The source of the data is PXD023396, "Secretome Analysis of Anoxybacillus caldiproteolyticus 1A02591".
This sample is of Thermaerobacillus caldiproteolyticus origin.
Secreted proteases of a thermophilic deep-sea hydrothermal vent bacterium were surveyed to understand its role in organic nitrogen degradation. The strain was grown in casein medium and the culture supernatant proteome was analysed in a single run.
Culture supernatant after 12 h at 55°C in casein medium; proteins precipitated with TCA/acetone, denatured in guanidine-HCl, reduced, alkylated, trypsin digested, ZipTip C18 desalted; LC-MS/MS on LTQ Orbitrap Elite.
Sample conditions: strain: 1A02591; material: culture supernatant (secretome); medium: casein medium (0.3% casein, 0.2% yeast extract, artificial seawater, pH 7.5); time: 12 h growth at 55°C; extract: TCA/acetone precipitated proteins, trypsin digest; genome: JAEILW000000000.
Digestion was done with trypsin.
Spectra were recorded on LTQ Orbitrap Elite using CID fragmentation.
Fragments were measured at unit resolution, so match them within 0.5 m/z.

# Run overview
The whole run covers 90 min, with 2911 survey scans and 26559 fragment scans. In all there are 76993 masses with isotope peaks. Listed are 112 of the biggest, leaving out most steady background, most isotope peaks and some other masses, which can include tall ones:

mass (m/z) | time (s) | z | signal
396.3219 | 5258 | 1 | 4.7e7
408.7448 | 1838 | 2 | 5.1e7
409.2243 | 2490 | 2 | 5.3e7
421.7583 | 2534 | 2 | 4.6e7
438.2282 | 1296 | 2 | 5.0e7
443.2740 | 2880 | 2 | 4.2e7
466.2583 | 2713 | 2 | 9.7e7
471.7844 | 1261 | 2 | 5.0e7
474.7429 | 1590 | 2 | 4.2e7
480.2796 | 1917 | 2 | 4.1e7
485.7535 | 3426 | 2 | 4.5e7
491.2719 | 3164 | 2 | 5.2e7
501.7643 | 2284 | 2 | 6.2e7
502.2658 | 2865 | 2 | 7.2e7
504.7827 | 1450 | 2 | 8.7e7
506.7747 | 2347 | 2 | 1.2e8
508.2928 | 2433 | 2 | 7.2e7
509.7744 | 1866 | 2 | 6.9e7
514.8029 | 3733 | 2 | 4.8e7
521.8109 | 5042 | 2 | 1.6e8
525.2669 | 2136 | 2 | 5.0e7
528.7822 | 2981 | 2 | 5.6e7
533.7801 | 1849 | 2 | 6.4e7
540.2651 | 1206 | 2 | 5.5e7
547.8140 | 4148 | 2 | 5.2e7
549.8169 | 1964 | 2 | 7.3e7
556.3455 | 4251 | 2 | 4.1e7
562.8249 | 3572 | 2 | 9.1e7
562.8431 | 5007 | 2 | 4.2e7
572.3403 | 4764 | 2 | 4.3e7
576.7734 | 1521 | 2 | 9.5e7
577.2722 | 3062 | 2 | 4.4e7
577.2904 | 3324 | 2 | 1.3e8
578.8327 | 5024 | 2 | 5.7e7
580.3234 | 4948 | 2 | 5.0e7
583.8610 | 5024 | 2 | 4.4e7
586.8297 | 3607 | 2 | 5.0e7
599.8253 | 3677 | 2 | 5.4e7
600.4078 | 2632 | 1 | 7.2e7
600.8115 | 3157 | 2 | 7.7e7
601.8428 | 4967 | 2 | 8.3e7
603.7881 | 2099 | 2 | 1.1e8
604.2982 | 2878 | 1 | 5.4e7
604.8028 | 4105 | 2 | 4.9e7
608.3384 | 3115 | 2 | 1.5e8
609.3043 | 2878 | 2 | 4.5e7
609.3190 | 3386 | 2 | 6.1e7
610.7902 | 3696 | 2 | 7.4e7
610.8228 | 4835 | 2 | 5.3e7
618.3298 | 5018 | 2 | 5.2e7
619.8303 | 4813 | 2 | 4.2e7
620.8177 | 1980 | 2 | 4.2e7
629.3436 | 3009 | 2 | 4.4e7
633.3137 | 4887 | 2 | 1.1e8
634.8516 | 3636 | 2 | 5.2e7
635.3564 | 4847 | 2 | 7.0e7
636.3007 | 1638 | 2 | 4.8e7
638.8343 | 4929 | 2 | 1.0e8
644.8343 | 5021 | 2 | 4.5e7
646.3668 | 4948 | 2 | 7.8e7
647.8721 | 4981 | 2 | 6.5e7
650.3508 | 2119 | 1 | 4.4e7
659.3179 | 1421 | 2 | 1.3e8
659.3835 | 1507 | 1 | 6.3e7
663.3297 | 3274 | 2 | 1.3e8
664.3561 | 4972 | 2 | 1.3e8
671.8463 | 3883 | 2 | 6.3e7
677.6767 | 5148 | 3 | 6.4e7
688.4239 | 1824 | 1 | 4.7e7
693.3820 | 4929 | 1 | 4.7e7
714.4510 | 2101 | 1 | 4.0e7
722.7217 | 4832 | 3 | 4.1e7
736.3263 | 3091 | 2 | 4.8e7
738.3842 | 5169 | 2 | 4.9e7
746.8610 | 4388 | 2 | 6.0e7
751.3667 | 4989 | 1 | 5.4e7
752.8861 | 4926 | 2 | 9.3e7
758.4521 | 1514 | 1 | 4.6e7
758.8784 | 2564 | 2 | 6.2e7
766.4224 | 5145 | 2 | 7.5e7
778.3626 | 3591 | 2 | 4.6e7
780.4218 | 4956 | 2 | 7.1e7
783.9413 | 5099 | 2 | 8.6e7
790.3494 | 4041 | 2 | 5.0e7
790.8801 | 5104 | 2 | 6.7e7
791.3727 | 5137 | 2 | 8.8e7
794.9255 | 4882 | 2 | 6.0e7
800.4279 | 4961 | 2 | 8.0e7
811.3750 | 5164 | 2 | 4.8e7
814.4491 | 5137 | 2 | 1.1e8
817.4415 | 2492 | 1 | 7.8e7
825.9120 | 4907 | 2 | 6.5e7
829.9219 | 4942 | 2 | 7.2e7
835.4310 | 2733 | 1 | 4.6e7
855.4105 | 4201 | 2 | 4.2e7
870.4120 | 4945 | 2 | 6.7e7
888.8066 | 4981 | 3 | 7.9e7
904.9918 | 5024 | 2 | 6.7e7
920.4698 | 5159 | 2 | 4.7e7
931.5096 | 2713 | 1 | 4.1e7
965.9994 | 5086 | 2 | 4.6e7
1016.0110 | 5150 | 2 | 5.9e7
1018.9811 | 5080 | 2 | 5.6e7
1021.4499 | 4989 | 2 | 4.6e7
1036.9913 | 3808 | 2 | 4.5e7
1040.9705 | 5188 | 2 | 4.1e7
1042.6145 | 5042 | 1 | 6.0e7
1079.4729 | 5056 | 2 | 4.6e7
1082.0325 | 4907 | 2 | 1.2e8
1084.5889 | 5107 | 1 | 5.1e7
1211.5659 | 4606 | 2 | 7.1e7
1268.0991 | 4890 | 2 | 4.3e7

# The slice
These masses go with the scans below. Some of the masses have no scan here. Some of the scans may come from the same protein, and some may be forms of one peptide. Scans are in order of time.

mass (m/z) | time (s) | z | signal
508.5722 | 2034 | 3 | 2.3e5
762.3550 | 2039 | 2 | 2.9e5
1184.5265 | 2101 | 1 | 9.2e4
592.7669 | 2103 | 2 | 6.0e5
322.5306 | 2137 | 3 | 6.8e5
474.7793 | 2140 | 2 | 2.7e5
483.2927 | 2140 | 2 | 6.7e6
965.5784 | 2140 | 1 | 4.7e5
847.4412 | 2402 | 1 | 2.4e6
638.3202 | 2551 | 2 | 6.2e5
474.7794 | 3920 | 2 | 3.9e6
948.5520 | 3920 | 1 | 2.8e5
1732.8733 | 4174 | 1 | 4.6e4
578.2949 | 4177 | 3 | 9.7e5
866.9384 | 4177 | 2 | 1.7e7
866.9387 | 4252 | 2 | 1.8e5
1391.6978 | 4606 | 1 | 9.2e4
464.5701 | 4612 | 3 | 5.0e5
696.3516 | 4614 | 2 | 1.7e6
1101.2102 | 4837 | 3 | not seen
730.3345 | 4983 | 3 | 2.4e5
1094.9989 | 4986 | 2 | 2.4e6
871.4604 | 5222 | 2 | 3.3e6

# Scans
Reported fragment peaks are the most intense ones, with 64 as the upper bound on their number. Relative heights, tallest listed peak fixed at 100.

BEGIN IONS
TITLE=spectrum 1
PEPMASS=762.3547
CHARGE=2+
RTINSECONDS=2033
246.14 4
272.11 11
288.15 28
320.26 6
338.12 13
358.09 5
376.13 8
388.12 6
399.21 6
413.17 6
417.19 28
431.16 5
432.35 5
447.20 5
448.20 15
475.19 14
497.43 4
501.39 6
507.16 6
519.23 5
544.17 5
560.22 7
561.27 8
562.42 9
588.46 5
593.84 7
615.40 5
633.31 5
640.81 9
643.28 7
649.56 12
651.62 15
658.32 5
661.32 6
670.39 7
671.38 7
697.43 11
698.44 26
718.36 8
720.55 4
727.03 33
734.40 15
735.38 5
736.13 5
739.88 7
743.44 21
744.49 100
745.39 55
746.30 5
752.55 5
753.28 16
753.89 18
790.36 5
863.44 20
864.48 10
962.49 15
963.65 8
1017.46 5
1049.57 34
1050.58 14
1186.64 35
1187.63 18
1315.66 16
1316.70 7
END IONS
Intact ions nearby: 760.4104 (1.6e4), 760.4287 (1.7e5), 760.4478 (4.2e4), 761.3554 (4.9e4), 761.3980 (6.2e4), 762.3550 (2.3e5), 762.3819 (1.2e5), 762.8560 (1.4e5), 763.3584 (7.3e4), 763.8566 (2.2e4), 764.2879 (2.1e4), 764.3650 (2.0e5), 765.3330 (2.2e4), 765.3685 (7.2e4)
Best match: AHEHSVENLMNSR [high]
From: Ferredoxin--NADP reductase (HNR31_002408, A0A7W0BZ34, Thermaerobacillus caldiproteolyticus)
Annotated peaks:
y3	376.13
y4	507.16
y6	734.40
y7	863.44
y7^2	432.35
y8	962.49
y9	1049.57
y10	1186.64
y10^2	593.84
y11	1315.66
y11^2	658.32
y12^2	727.03
b3	338.12
b4	475.19
b5	562.42
b6	661.32
b7	790.36
b9	1017.46
y11-H2O^2	649.56
b3-H2O	320.26
b5-H2O	544.17
b6-H2O	643.28
a4	447.20
a6	633.31
parent-H2O^2	753.28
y6 iso1	735.38
y7 iso1	864.48
y8 iso1	963.65
y9 iso1	1050.58
y10 iso1	1187.63
y11 iso1	1316.70

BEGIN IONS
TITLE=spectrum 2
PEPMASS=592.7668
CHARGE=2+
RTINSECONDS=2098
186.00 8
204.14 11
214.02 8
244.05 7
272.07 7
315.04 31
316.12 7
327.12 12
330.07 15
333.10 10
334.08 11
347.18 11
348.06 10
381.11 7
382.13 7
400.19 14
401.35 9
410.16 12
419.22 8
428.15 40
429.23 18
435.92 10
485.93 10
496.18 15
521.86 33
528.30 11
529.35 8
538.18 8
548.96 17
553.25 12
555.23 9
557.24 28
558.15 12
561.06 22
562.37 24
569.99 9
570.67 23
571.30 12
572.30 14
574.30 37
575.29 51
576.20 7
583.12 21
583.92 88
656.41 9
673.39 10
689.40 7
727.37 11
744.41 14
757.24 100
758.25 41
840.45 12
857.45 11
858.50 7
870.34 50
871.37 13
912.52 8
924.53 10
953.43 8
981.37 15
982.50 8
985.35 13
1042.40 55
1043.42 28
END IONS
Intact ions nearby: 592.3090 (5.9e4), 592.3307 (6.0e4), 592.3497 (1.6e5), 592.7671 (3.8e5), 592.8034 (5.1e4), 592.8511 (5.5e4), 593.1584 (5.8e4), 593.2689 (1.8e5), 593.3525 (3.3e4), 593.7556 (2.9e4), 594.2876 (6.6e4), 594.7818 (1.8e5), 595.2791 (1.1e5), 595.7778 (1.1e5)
Best match: AAGDIC[Carbamidomethyl]TYEGK [high]
From: Ferredoxin--NADP reductase (HNR31_002408, A0A7W0BZ34, Thermaerobacillus caldiproteolyticus)
Annotated peaks:
y2	204.14
y3	333.10
y4	496.18
y6	757.24
y7	870.34
y7^2	435.92
y8	985.35
y9	1042.40
y9^2	521.86
y10^2	557.24
b4	315.04
b5	428.15
b7	689.40
b9	981.37
y2-H2O	186.00
b5-H2O	410.16
a5	400.19
parent-H2O^2	583.92
y6 iso1	758.25
y7 iso1	871.37
b9 iso1	982.50
y9 iso1	1043.42

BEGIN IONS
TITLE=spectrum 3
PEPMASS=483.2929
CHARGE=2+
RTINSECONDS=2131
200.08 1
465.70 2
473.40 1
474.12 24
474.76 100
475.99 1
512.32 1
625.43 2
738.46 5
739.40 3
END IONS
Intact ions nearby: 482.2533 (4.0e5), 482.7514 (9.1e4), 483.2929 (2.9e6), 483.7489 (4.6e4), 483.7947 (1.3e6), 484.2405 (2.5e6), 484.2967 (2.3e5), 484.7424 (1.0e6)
Best match: QVILEHVK [fairly high]
From: Ferredoxin--NADP reductase (HNR31_002408, A0A7W0BZ34, Thermaerobacillus caldiproteolyticus)
Annotated peaks:
y5	625.43
y6	738.46
a2	200.08
parent-H2O^2	474.76

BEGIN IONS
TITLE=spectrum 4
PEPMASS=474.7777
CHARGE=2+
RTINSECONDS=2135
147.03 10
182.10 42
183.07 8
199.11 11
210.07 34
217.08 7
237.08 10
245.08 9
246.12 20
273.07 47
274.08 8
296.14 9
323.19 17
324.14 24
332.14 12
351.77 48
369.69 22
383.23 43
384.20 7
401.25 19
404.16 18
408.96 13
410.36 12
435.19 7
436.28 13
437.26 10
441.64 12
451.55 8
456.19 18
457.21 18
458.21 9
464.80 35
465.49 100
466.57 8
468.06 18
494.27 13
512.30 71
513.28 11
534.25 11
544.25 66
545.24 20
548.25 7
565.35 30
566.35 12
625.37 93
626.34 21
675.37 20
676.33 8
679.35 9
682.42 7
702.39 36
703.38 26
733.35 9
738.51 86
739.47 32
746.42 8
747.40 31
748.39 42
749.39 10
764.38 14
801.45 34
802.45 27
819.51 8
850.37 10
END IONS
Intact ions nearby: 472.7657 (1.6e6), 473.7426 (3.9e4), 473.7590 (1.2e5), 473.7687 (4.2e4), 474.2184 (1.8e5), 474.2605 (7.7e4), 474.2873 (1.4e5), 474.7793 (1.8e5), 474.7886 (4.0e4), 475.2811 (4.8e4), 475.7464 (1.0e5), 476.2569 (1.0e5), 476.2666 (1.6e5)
Best match: [Gln->pyro-Glu]-QVILEHVK [high]
From: Ferredoxin--NADP reductase (HNR31_002408, A0A7W0BZ34, Thermaerobacillus caldiproteolyticus)
Annotated peaks:
y1	147.03
y2	246.12
y3	383.23
y4	512.30
y5	625.37
y6	738.51
y6^2	369.69
b3	324.14
y4-H2O	494.27
y7-H2O	819.51
b5-H2O	548.25
a3	296.14
a6	675.37
parent-H2O^2	465.49
y3 iso1	384.20
y4 iso1	513.28
y5 iso1	626.34
y6 iso1	739.47

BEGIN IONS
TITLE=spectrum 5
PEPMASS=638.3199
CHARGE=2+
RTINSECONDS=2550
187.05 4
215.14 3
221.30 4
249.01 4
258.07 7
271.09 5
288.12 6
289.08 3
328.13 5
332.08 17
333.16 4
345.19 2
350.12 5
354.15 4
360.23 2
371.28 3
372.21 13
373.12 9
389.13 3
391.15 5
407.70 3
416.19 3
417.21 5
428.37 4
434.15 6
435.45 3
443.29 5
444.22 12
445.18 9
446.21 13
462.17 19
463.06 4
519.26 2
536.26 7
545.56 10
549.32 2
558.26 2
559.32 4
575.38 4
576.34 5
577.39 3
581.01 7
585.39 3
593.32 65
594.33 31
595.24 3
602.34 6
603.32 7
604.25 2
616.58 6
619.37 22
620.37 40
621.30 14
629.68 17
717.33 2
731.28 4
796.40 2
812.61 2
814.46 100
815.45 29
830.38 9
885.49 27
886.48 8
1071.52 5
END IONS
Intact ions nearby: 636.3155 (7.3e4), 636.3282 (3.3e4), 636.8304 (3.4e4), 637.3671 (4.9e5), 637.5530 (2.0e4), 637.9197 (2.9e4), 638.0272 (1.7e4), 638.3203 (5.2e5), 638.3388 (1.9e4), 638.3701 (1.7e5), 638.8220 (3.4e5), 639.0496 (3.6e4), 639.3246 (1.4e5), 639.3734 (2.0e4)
Best match: GFGEAPTAVNNAK [high]
From: Ferredoxin--NADP reductase (HNR31_002408, A0A7W0BZ34, Thermaerobacillus caldiproteolyticus)
Annotated peaks:
y3	332.08
y4	446.21
y7	717.33
y8	814.46
y8^2	407.70
y9	885.49
y9^2	443.29
y11	1071.52
y11^2	536.26
b4	391.15
b5	462.17
b6	559.32
b8	731.28
b9	830.38
y8-H2O	796.40
b2-H2O	187.05
b5-H2O	444.22
a5	434.15
b5 iso1	463.06
y8 iso1	815.45
y9 iso1	886.48

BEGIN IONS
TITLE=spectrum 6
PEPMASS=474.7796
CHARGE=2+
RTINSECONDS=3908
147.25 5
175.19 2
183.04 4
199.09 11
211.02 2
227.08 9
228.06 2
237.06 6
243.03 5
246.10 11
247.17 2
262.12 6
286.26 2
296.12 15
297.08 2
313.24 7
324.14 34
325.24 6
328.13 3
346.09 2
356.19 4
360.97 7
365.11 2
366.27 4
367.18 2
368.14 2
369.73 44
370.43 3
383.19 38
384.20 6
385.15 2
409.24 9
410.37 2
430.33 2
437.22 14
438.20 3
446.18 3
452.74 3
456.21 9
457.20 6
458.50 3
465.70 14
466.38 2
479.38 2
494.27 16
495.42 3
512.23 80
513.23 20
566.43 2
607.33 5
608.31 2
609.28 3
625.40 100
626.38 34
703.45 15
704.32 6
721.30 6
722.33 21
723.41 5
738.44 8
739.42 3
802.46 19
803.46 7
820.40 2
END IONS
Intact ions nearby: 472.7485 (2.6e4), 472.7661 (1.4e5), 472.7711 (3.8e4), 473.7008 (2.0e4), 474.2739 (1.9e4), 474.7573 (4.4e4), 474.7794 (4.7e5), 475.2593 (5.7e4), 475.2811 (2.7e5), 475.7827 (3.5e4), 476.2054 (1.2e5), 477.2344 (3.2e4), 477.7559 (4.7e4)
The same precursor as scan 4, but 30 min later. The peaks in common include scan 4's b3, y2, y3, y4, y5, y6 and y6^2.
Best match: [Gln->pyro-Glu]-QVILEHVK [high]
From: Ferredoxin--NADP reductase (HNR31_002408, A0A7W0BZ34, Thermaerobacillus caldiproteolyticus)
Annotated peaks:
y2	246.10
y3	383.19
y4	512.23
y5	625.40
y5^2	313.24
y6	738.44
y6^2	369.73
b2	211.02
b3	324.14
b4	437.22
b6	703.45
b7	802.46
y3-H2O	365.11
y4-H2O	494.27
y5-H2O	607.33
y6-NH3	721.30
a2	183.04
a3	296.12
a4	409.24
parent-H2O^2	465.70
y3 iso1	384.20
b4 iso1	438.20
y4-H2O iso1	495.42
y4 iso1	513.23
y5 iso1	626.38
b6 iso1	704.32
y6 iso1	739.42
b7 iso1	803.46

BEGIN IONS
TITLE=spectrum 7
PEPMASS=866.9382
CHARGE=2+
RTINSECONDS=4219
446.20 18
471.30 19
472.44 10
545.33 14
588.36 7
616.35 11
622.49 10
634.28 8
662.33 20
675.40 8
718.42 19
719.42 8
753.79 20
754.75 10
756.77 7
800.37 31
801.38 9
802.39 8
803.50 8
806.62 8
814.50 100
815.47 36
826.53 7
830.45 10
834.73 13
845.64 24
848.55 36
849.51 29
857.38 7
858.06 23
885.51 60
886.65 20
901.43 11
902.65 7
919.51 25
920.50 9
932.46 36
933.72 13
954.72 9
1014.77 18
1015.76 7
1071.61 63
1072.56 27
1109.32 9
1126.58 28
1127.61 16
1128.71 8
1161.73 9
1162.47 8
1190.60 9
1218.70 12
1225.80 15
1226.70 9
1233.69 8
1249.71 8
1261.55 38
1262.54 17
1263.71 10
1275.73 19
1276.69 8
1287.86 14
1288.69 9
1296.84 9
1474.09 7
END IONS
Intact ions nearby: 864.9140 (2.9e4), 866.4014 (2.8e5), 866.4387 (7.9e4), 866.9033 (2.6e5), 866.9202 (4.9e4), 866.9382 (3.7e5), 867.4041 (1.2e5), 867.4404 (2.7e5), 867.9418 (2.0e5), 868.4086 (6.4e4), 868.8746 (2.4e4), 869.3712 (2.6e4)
Compared with scan 5, the neutral mass is about 457.24 Da heavier. Recurring here: that scan's y4, y8, y9 and y11. Shifted by that mass: that scan's b4 to 848.55 (b8 here), b5 to 919.51 (b9 here).
Best match: LIAC[Carbamidomethyl]GFGEAPTAVNNAK [high]
From: Ferredoxin--NADP reductase (HNR31_002408, A0A7W0BZ34, Thermaerobacillus caldiproteolyticus)
Annotated peaks:
y4	446.20
y5	545.33
y6	616.35
y8	814.50
y9	885.51
y11	1071.61
y12	1218.70
y13	1275.73
y14^2	718.42
b6	662.33
b7	719.42
b8	848.55
b9	919.51
b8-H2O	830.45
b9-H2O	901.43
parent-H2O^2	858.06
y8 iso1	815.47
y9 iso1	886.65
b9 iso1	920.50
y11 iso1	1072.56
y13 iso1	1276.69

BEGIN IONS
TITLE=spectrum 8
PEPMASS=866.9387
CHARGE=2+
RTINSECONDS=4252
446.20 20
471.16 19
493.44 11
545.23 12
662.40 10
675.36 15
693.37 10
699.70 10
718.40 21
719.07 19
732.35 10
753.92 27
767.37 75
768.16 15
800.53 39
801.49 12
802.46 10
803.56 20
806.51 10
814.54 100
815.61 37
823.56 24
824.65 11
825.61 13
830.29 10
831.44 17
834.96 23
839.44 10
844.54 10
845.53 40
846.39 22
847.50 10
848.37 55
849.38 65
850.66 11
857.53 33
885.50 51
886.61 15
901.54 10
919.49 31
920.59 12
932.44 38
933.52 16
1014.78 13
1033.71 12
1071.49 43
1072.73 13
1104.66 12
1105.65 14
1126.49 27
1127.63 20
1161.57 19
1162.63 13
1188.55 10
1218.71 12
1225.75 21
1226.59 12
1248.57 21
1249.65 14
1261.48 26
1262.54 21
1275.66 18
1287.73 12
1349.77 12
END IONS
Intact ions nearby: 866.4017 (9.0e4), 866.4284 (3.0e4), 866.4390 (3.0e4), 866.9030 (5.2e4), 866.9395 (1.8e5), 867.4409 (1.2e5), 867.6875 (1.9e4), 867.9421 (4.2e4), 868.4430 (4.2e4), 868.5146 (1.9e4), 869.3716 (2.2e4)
Same precursor as scan 7. The peaks in common include that scan's y4, y5, y8, y9, y11, y12, y13 and y14^2.
Best match: LIAC[Carbamidomethyl]GFGEAPTAVNNAK [high]
From: Ferredoxin--NADP reductase (HNR31_002408, A0A7W0BZ34, Thermaerobacillus caldiproteolyticus)
Annotated peaks:
y4	446.20
y5	545.23
y8	814.54
y9	885.50
y11	1071.49
y12	1218.71
y13	1275.66
y14^2	718.40
y15^2	753.92
b6	662.40
b8	848.37
b9	919.49
b12	1188.55
b13	1287.73
b8-H2O	830.29
parent-H2O^2	857.53
y8 iso1	815.61
y9 iso1	886.61
b9 iso1	920.59

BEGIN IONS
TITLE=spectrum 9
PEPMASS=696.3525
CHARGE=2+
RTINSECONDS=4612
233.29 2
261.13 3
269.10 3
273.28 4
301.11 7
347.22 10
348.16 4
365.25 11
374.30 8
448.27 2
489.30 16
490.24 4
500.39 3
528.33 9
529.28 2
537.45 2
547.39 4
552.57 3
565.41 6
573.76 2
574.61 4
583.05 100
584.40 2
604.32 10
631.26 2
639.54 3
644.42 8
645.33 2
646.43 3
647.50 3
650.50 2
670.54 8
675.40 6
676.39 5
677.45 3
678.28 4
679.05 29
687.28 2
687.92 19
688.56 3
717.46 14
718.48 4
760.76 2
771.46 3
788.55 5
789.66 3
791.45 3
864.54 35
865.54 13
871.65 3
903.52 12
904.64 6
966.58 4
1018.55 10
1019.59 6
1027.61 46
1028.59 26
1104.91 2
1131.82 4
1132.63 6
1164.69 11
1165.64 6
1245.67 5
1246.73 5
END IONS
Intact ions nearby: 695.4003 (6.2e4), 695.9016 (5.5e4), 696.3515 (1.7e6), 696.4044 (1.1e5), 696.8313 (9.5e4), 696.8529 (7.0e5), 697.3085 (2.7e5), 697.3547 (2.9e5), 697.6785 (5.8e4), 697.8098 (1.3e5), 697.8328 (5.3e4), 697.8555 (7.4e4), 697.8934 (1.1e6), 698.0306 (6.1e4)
Best match: NLHYFIDDLNK [high]
From: Ferredoxin--NADP reductase (HNR31_002408, A0A7W0BZ34, Thermaerobacillus caldiproteolyticus)
Annotated peaks:
y2	261.13
y3	374.30
y4	489.30
y5	604.32
y6	717.46
y7	864.54
y8	1027.61
y9	1164.69
y9^2	583.05
y10^2	639.54
b3	365.25
b4	528.33
b5	675.40
b6	788.55
b7	903.52
b8	1018.55
b10	1245.67
b3-H2O	347.22
b6-NH3	771.46
a4	500.39
y4 iso1	490.24
b4 iso1	529.28
y6 iso1	718.48
b6 iso1	789.66
y7 iso1	865.54
b7 iso1	904.64
b8 iso1	1019.59
y8 iso1	1028.59
y9 iso1	1165.64

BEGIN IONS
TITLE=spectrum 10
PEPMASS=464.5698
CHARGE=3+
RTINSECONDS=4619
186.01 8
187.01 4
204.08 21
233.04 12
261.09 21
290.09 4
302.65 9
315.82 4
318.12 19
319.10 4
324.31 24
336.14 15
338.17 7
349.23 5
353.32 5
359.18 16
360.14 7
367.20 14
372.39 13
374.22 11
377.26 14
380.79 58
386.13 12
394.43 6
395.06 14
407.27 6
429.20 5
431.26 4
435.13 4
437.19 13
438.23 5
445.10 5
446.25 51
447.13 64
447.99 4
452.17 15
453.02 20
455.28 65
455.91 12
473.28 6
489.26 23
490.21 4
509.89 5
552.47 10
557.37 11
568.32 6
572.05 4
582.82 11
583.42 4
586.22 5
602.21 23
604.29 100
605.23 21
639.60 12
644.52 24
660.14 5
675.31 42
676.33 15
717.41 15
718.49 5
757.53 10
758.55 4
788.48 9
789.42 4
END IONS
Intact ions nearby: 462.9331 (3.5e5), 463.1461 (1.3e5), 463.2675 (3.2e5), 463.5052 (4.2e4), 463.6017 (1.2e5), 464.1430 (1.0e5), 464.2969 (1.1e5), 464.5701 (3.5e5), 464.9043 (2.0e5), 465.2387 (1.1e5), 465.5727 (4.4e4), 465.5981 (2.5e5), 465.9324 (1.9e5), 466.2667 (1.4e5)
The same neutral mass as scan 9, at another charge and at about the same time. Shared peaks include that scan's b6, y2, y3, y4, y5, y6, y9^2 and y10^2.
Best match: NLHYFIDDLNK [high]
From: Ferredoxin--NADP reductase (HNR31_002408, A0A7W0BZ34, Thermaerobacillus caldiproteolyticus)
Annotated peaks:
y2	261.09
y3	374.22
y4	489.26
y5	604.29
y5^2	302.65
y6	717.41
y6^2	359.18
y9^2	582.82
y10^2	639.60
b5	675.31
b5^2	338.17
b6	788.48
b7^2	452.17
b8^2	509.89
b9-H2O^2	557.37
y4 iso1	490.21
y5 iso1	605.23
b5 iso1	676.33
y6 iso1	718.49
b6 iso1	789.42

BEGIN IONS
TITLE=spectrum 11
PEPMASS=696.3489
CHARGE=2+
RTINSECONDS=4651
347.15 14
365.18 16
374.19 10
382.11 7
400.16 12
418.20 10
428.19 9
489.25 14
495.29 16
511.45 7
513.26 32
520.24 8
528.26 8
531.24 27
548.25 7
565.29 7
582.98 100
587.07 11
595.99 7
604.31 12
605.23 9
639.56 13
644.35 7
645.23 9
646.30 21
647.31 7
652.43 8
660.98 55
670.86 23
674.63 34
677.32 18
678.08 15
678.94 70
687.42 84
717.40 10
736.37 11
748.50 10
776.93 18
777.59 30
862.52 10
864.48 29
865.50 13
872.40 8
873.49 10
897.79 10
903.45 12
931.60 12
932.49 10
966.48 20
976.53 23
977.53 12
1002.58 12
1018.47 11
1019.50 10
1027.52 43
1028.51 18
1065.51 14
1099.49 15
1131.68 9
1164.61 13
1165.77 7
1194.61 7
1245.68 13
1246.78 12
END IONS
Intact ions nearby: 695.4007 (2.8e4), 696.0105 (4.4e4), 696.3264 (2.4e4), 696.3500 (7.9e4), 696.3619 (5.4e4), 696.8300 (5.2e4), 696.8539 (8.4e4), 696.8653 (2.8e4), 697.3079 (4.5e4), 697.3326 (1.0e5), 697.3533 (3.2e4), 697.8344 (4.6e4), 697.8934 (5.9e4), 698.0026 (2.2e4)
Same neutral mass as scan 10, at another charge. The peaks in common include scan 10's y3, y4, y5, y6, y9^2 and y10^2.
Best match: NLHYFIDDLNK [high]
From: Ferredoxin--NADP reductase (HNR31_002408, A0A7W0BZ34, Thermaerobacillus caldiproteolyticus)
Annotated peaks:
y3	374.19
y4	489.25
y5	604.31
y6	717.40
y7	864.48
y8	1027.52
y9	1164.61
y9^2	582.98
y10^2	639.56
b3	365.18
b4	528.26
b7	903.45
b8	1018.47
b9	1131.68
b10	1245.68
b3-H2O	347.15
b4-NH3	511.45
parent-H2O^2	687.42
y7 iso1	865.50
y8 iso1	1028.51
y9 iso1	1165.77
b10 iso1	1246.78

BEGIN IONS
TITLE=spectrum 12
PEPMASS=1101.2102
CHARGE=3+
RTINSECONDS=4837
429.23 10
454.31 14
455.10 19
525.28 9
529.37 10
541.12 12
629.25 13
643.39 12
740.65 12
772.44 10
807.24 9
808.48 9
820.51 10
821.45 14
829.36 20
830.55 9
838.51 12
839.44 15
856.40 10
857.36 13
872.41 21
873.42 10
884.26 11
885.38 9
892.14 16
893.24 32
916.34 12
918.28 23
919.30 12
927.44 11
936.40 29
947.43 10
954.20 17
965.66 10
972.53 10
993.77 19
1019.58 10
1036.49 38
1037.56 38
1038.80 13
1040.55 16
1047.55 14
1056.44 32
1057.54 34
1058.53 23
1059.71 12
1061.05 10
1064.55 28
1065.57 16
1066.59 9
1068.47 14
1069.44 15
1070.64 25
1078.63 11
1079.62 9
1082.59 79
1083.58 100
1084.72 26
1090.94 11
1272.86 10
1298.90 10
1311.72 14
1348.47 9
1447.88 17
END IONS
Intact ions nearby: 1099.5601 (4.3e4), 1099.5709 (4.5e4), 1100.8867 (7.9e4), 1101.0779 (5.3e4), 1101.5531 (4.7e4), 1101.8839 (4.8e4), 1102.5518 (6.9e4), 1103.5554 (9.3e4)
Best match: no reliable match

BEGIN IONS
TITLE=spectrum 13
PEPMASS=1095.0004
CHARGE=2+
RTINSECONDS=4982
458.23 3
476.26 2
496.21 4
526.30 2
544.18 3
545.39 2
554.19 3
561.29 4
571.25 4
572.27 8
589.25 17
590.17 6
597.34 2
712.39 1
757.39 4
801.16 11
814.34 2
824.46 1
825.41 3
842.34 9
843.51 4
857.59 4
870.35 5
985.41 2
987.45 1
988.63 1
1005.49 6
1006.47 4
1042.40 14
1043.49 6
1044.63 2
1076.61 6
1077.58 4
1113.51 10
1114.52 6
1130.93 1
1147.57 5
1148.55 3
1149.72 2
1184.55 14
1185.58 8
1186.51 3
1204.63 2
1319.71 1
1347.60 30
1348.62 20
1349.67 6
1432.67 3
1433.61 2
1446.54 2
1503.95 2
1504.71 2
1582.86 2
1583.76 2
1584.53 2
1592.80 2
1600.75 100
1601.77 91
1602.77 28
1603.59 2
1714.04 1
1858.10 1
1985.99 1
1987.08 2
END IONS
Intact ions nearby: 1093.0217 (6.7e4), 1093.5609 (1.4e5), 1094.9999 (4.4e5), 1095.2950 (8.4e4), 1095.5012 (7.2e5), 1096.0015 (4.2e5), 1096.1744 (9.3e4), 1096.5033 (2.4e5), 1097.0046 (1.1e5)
Compared with scan 2, this peptide measures about 1004.47 Da heavier. The peaks in common include that scan's y4, y6, y7, y8 and y9. Moved by the same mass: that scan's b5 to 1432.67 (b14 here).
Best match: METNIPGVYAAGDIC[Carbamidomethyl]TYEGK [high]
From: Ferredoxin--NADP reductase (HNR31_002408, A0A7W0BZ34, Thermaerobacillus caldiproteolyticus)
Annotated peaks:
y4	496.21
y5	597.34
y6	757.39
y7	870.35
y8	985.41
y9	1042.40
y10	1113.51
y11	1184.55
y12	1347.60
y15	1600.75
y15^2	801.16
y16^2	857.59
b4	476.26
b5	589.25
b8	842.34
b9	1005.49
b10	1076.61
b11	1147.57
b12	1204.63
b14	1432.67
b15	1592.80
y15-H2O	1582.86
b4-H2O	458.23
b5-H2O	571.25
b5-NH3	572.27
b8-NH3	825.41
b9-H2O	987.45
a5	561.29
b5 iso1	590.17
b8 iso1	843.51
b9 iso1	1006.47
y9 iso1	1043.49
b10 iso1	1077.58
y10 iso1	1114.52
b11 iso1	1148.55
y11 iso1	1185.58
y12 iso1	1348.62
b14 iso1	1433.61
y15 iso1	1601.77

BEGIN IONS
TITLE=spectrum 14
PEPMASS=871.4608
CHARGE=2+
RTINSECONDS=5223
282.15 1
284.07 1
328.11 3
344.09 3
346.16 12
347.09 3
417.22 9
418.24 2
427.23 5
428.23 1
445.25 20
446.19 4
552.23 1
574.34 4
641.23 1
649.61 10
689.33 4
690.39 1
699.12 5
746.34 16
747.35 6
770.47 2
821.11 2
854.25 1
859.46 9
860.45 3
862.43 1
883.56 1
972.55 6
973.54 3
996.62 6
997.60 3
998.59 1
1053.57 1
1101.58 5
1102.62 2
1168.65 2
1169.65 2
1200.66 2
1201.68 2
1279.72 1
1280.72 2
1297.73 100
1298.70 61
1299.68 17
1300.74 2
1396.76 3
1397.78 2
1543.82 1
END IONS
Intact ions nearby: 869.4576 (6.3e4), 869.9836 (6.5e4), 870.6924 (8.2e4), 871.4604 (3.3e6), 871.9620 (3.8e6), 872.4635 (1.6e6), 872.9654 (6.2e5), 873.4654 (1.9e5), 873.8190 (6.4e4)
Best match: TPFVPVELIGDENGVR [high]
From: Ferredoxin--NADP reductase (HNR31_002408, A0A7W0BZ34, Thermaerobacillus caldiproteolyticus)
Annotated peaks:
y5	574.34
y6	689.33
y7	746.34
y8	859.46
y9	972.55
y10	1101.58
y11	1200.66
y12	1297.73
y12^2	649.61
y13	1396.76
y13^2	699.12
y15^2	821.11
b3	346.16
b7	770.47
b8	883.56
b9	996.62
b10	1053.57
b11	1168.65
b3-H2O	328.11
a4	417.22
y4 or b4	445.25
y6 iso1	690.39
y7 iso1	747.35
y8 iso1	860.45
y9 iso1	973.54
b9 iso1	997.60
y10 iso1	1102.62
b11 iso1	1169.65
y11 iso1	1201.68
y12 iso1	1298.70
y13 iso1	1397.78

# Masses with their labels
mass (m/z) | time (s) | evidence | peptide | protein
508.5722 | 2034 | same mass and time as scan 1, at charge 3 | AHEHSVENLMNSR | Ferredoxin--NADP reductase (A0A7W0BZ34)
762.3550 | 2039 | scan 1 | AHEHSVENLMNSR | Ferredoxin--NADP reductase (A0A7W0BZ34)
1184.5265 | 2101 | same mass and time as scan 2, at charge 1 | AAGDIC[Carbamidomethyl]TYEGK | Ferredoxin--NADP reductase (A0A7W0BZ34)
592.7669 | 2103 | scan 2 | AAGDIC[Carbamidomethyl]TYEGK | Ferredoxin--NADP reductase (A0A7W0BZ34)
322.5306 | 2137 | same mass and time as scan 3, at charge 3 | QVILEHVK | Ferredoxin--NADP reductase (A0A7W0BZ34)
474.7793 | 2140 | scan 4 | [Gln->pyro-Glu]-QVILEHVK | Ferredoxin--NADP reductase (A0A7W0BZ34)
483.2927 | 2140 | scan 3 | QVILEHVK | Ferredoxin--NADP reductase (A0A7W0BZ34)
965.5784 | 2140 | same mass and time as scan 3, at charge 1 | QVILEHVK | Ferredoxin--NADP reductase (A0A7W0BZ34)
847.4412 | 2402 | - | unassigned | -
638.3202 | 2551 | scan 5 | GFGEAPTAVNNAK | Ferredoxin--NADP reductase (A0A7W0BZ34)
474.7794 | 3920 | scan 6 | [Gln->pyro-Glu]-QVILEHVK | Ferredoxin--NADP reductase (A0A7W0BZ34)
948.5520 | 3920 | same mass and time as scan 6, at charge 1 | [Gln->pyro-Glu]-QVILEHVK | Ferredoxin--NADP reductase (A0A7W0BZ34)
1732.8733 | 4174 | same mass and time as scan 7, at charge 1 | LIAC[Carbamidomethyl]GFGEAPTAVNNAK | Ferredoxin--NADP reductase (A0A7W0BZ34)
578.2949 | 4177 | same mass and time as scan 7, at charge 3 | LIAC[Carbamidomethyl]GFGEAPTAVNNAK | Ferredoxin--NADP reductase (A0A7W0BZ34)
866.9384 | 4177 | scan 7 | LIAC[Carbamidomethyl]GFGEAPTAVNNAK | Ferredoxin--NADP reductase (A0A7W0BZ34)
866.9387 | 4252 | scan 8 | LIAC[Carbamidomethyl]GFGEAPTAVNNAK | Ferredoxin--NADP reductase (A0A7W0BZ34)
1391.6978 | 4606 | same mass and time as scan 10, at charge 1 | NLHYFIDDLNK | Ferredoxin--NADP reductase (A0A7W0BZ34)
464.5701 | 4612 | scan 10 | NLHYFIDDLNK | Ferredoxin--NADP reductase (A0A7W0BZ34)
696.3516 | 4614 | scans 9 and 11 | NLHYFIDDLNK | Ferredoxin--NADP reductase (A0A7W0BZ34)
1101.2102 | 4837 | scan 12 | unassigned | -
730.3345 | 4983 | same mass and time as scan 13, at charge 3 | METNIPGVYAAGDIC[Carbamidomethyl]TYEGK | Ferredoxin--NADP reductase (A0A7W0BZ34)
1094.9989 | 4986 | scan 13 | METNIPGVYAAGDIC[Carbamidomethyl]TYEGK | Ferredoxin--NADP reductase (A0A7W0BZ34)
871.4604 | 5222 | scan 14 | TPFVPVELIGDENGVR | Ferredoxin--NADP reductase (A0A7W0BZ34)

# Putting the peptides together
- Scans 1, 2, 3, 4, 5, 6, 7, 8, 9, 10, 11, 13 and 14: 8 peptides of Ferredoxin--NADP reductase (HNR31_002408, A0A7W0BZ34, Thermaerobacillus caldiproteolyticus). These scans cover residues 141-151, 191-203, 208-231, 274-293 and 296-312 of its 330 residues.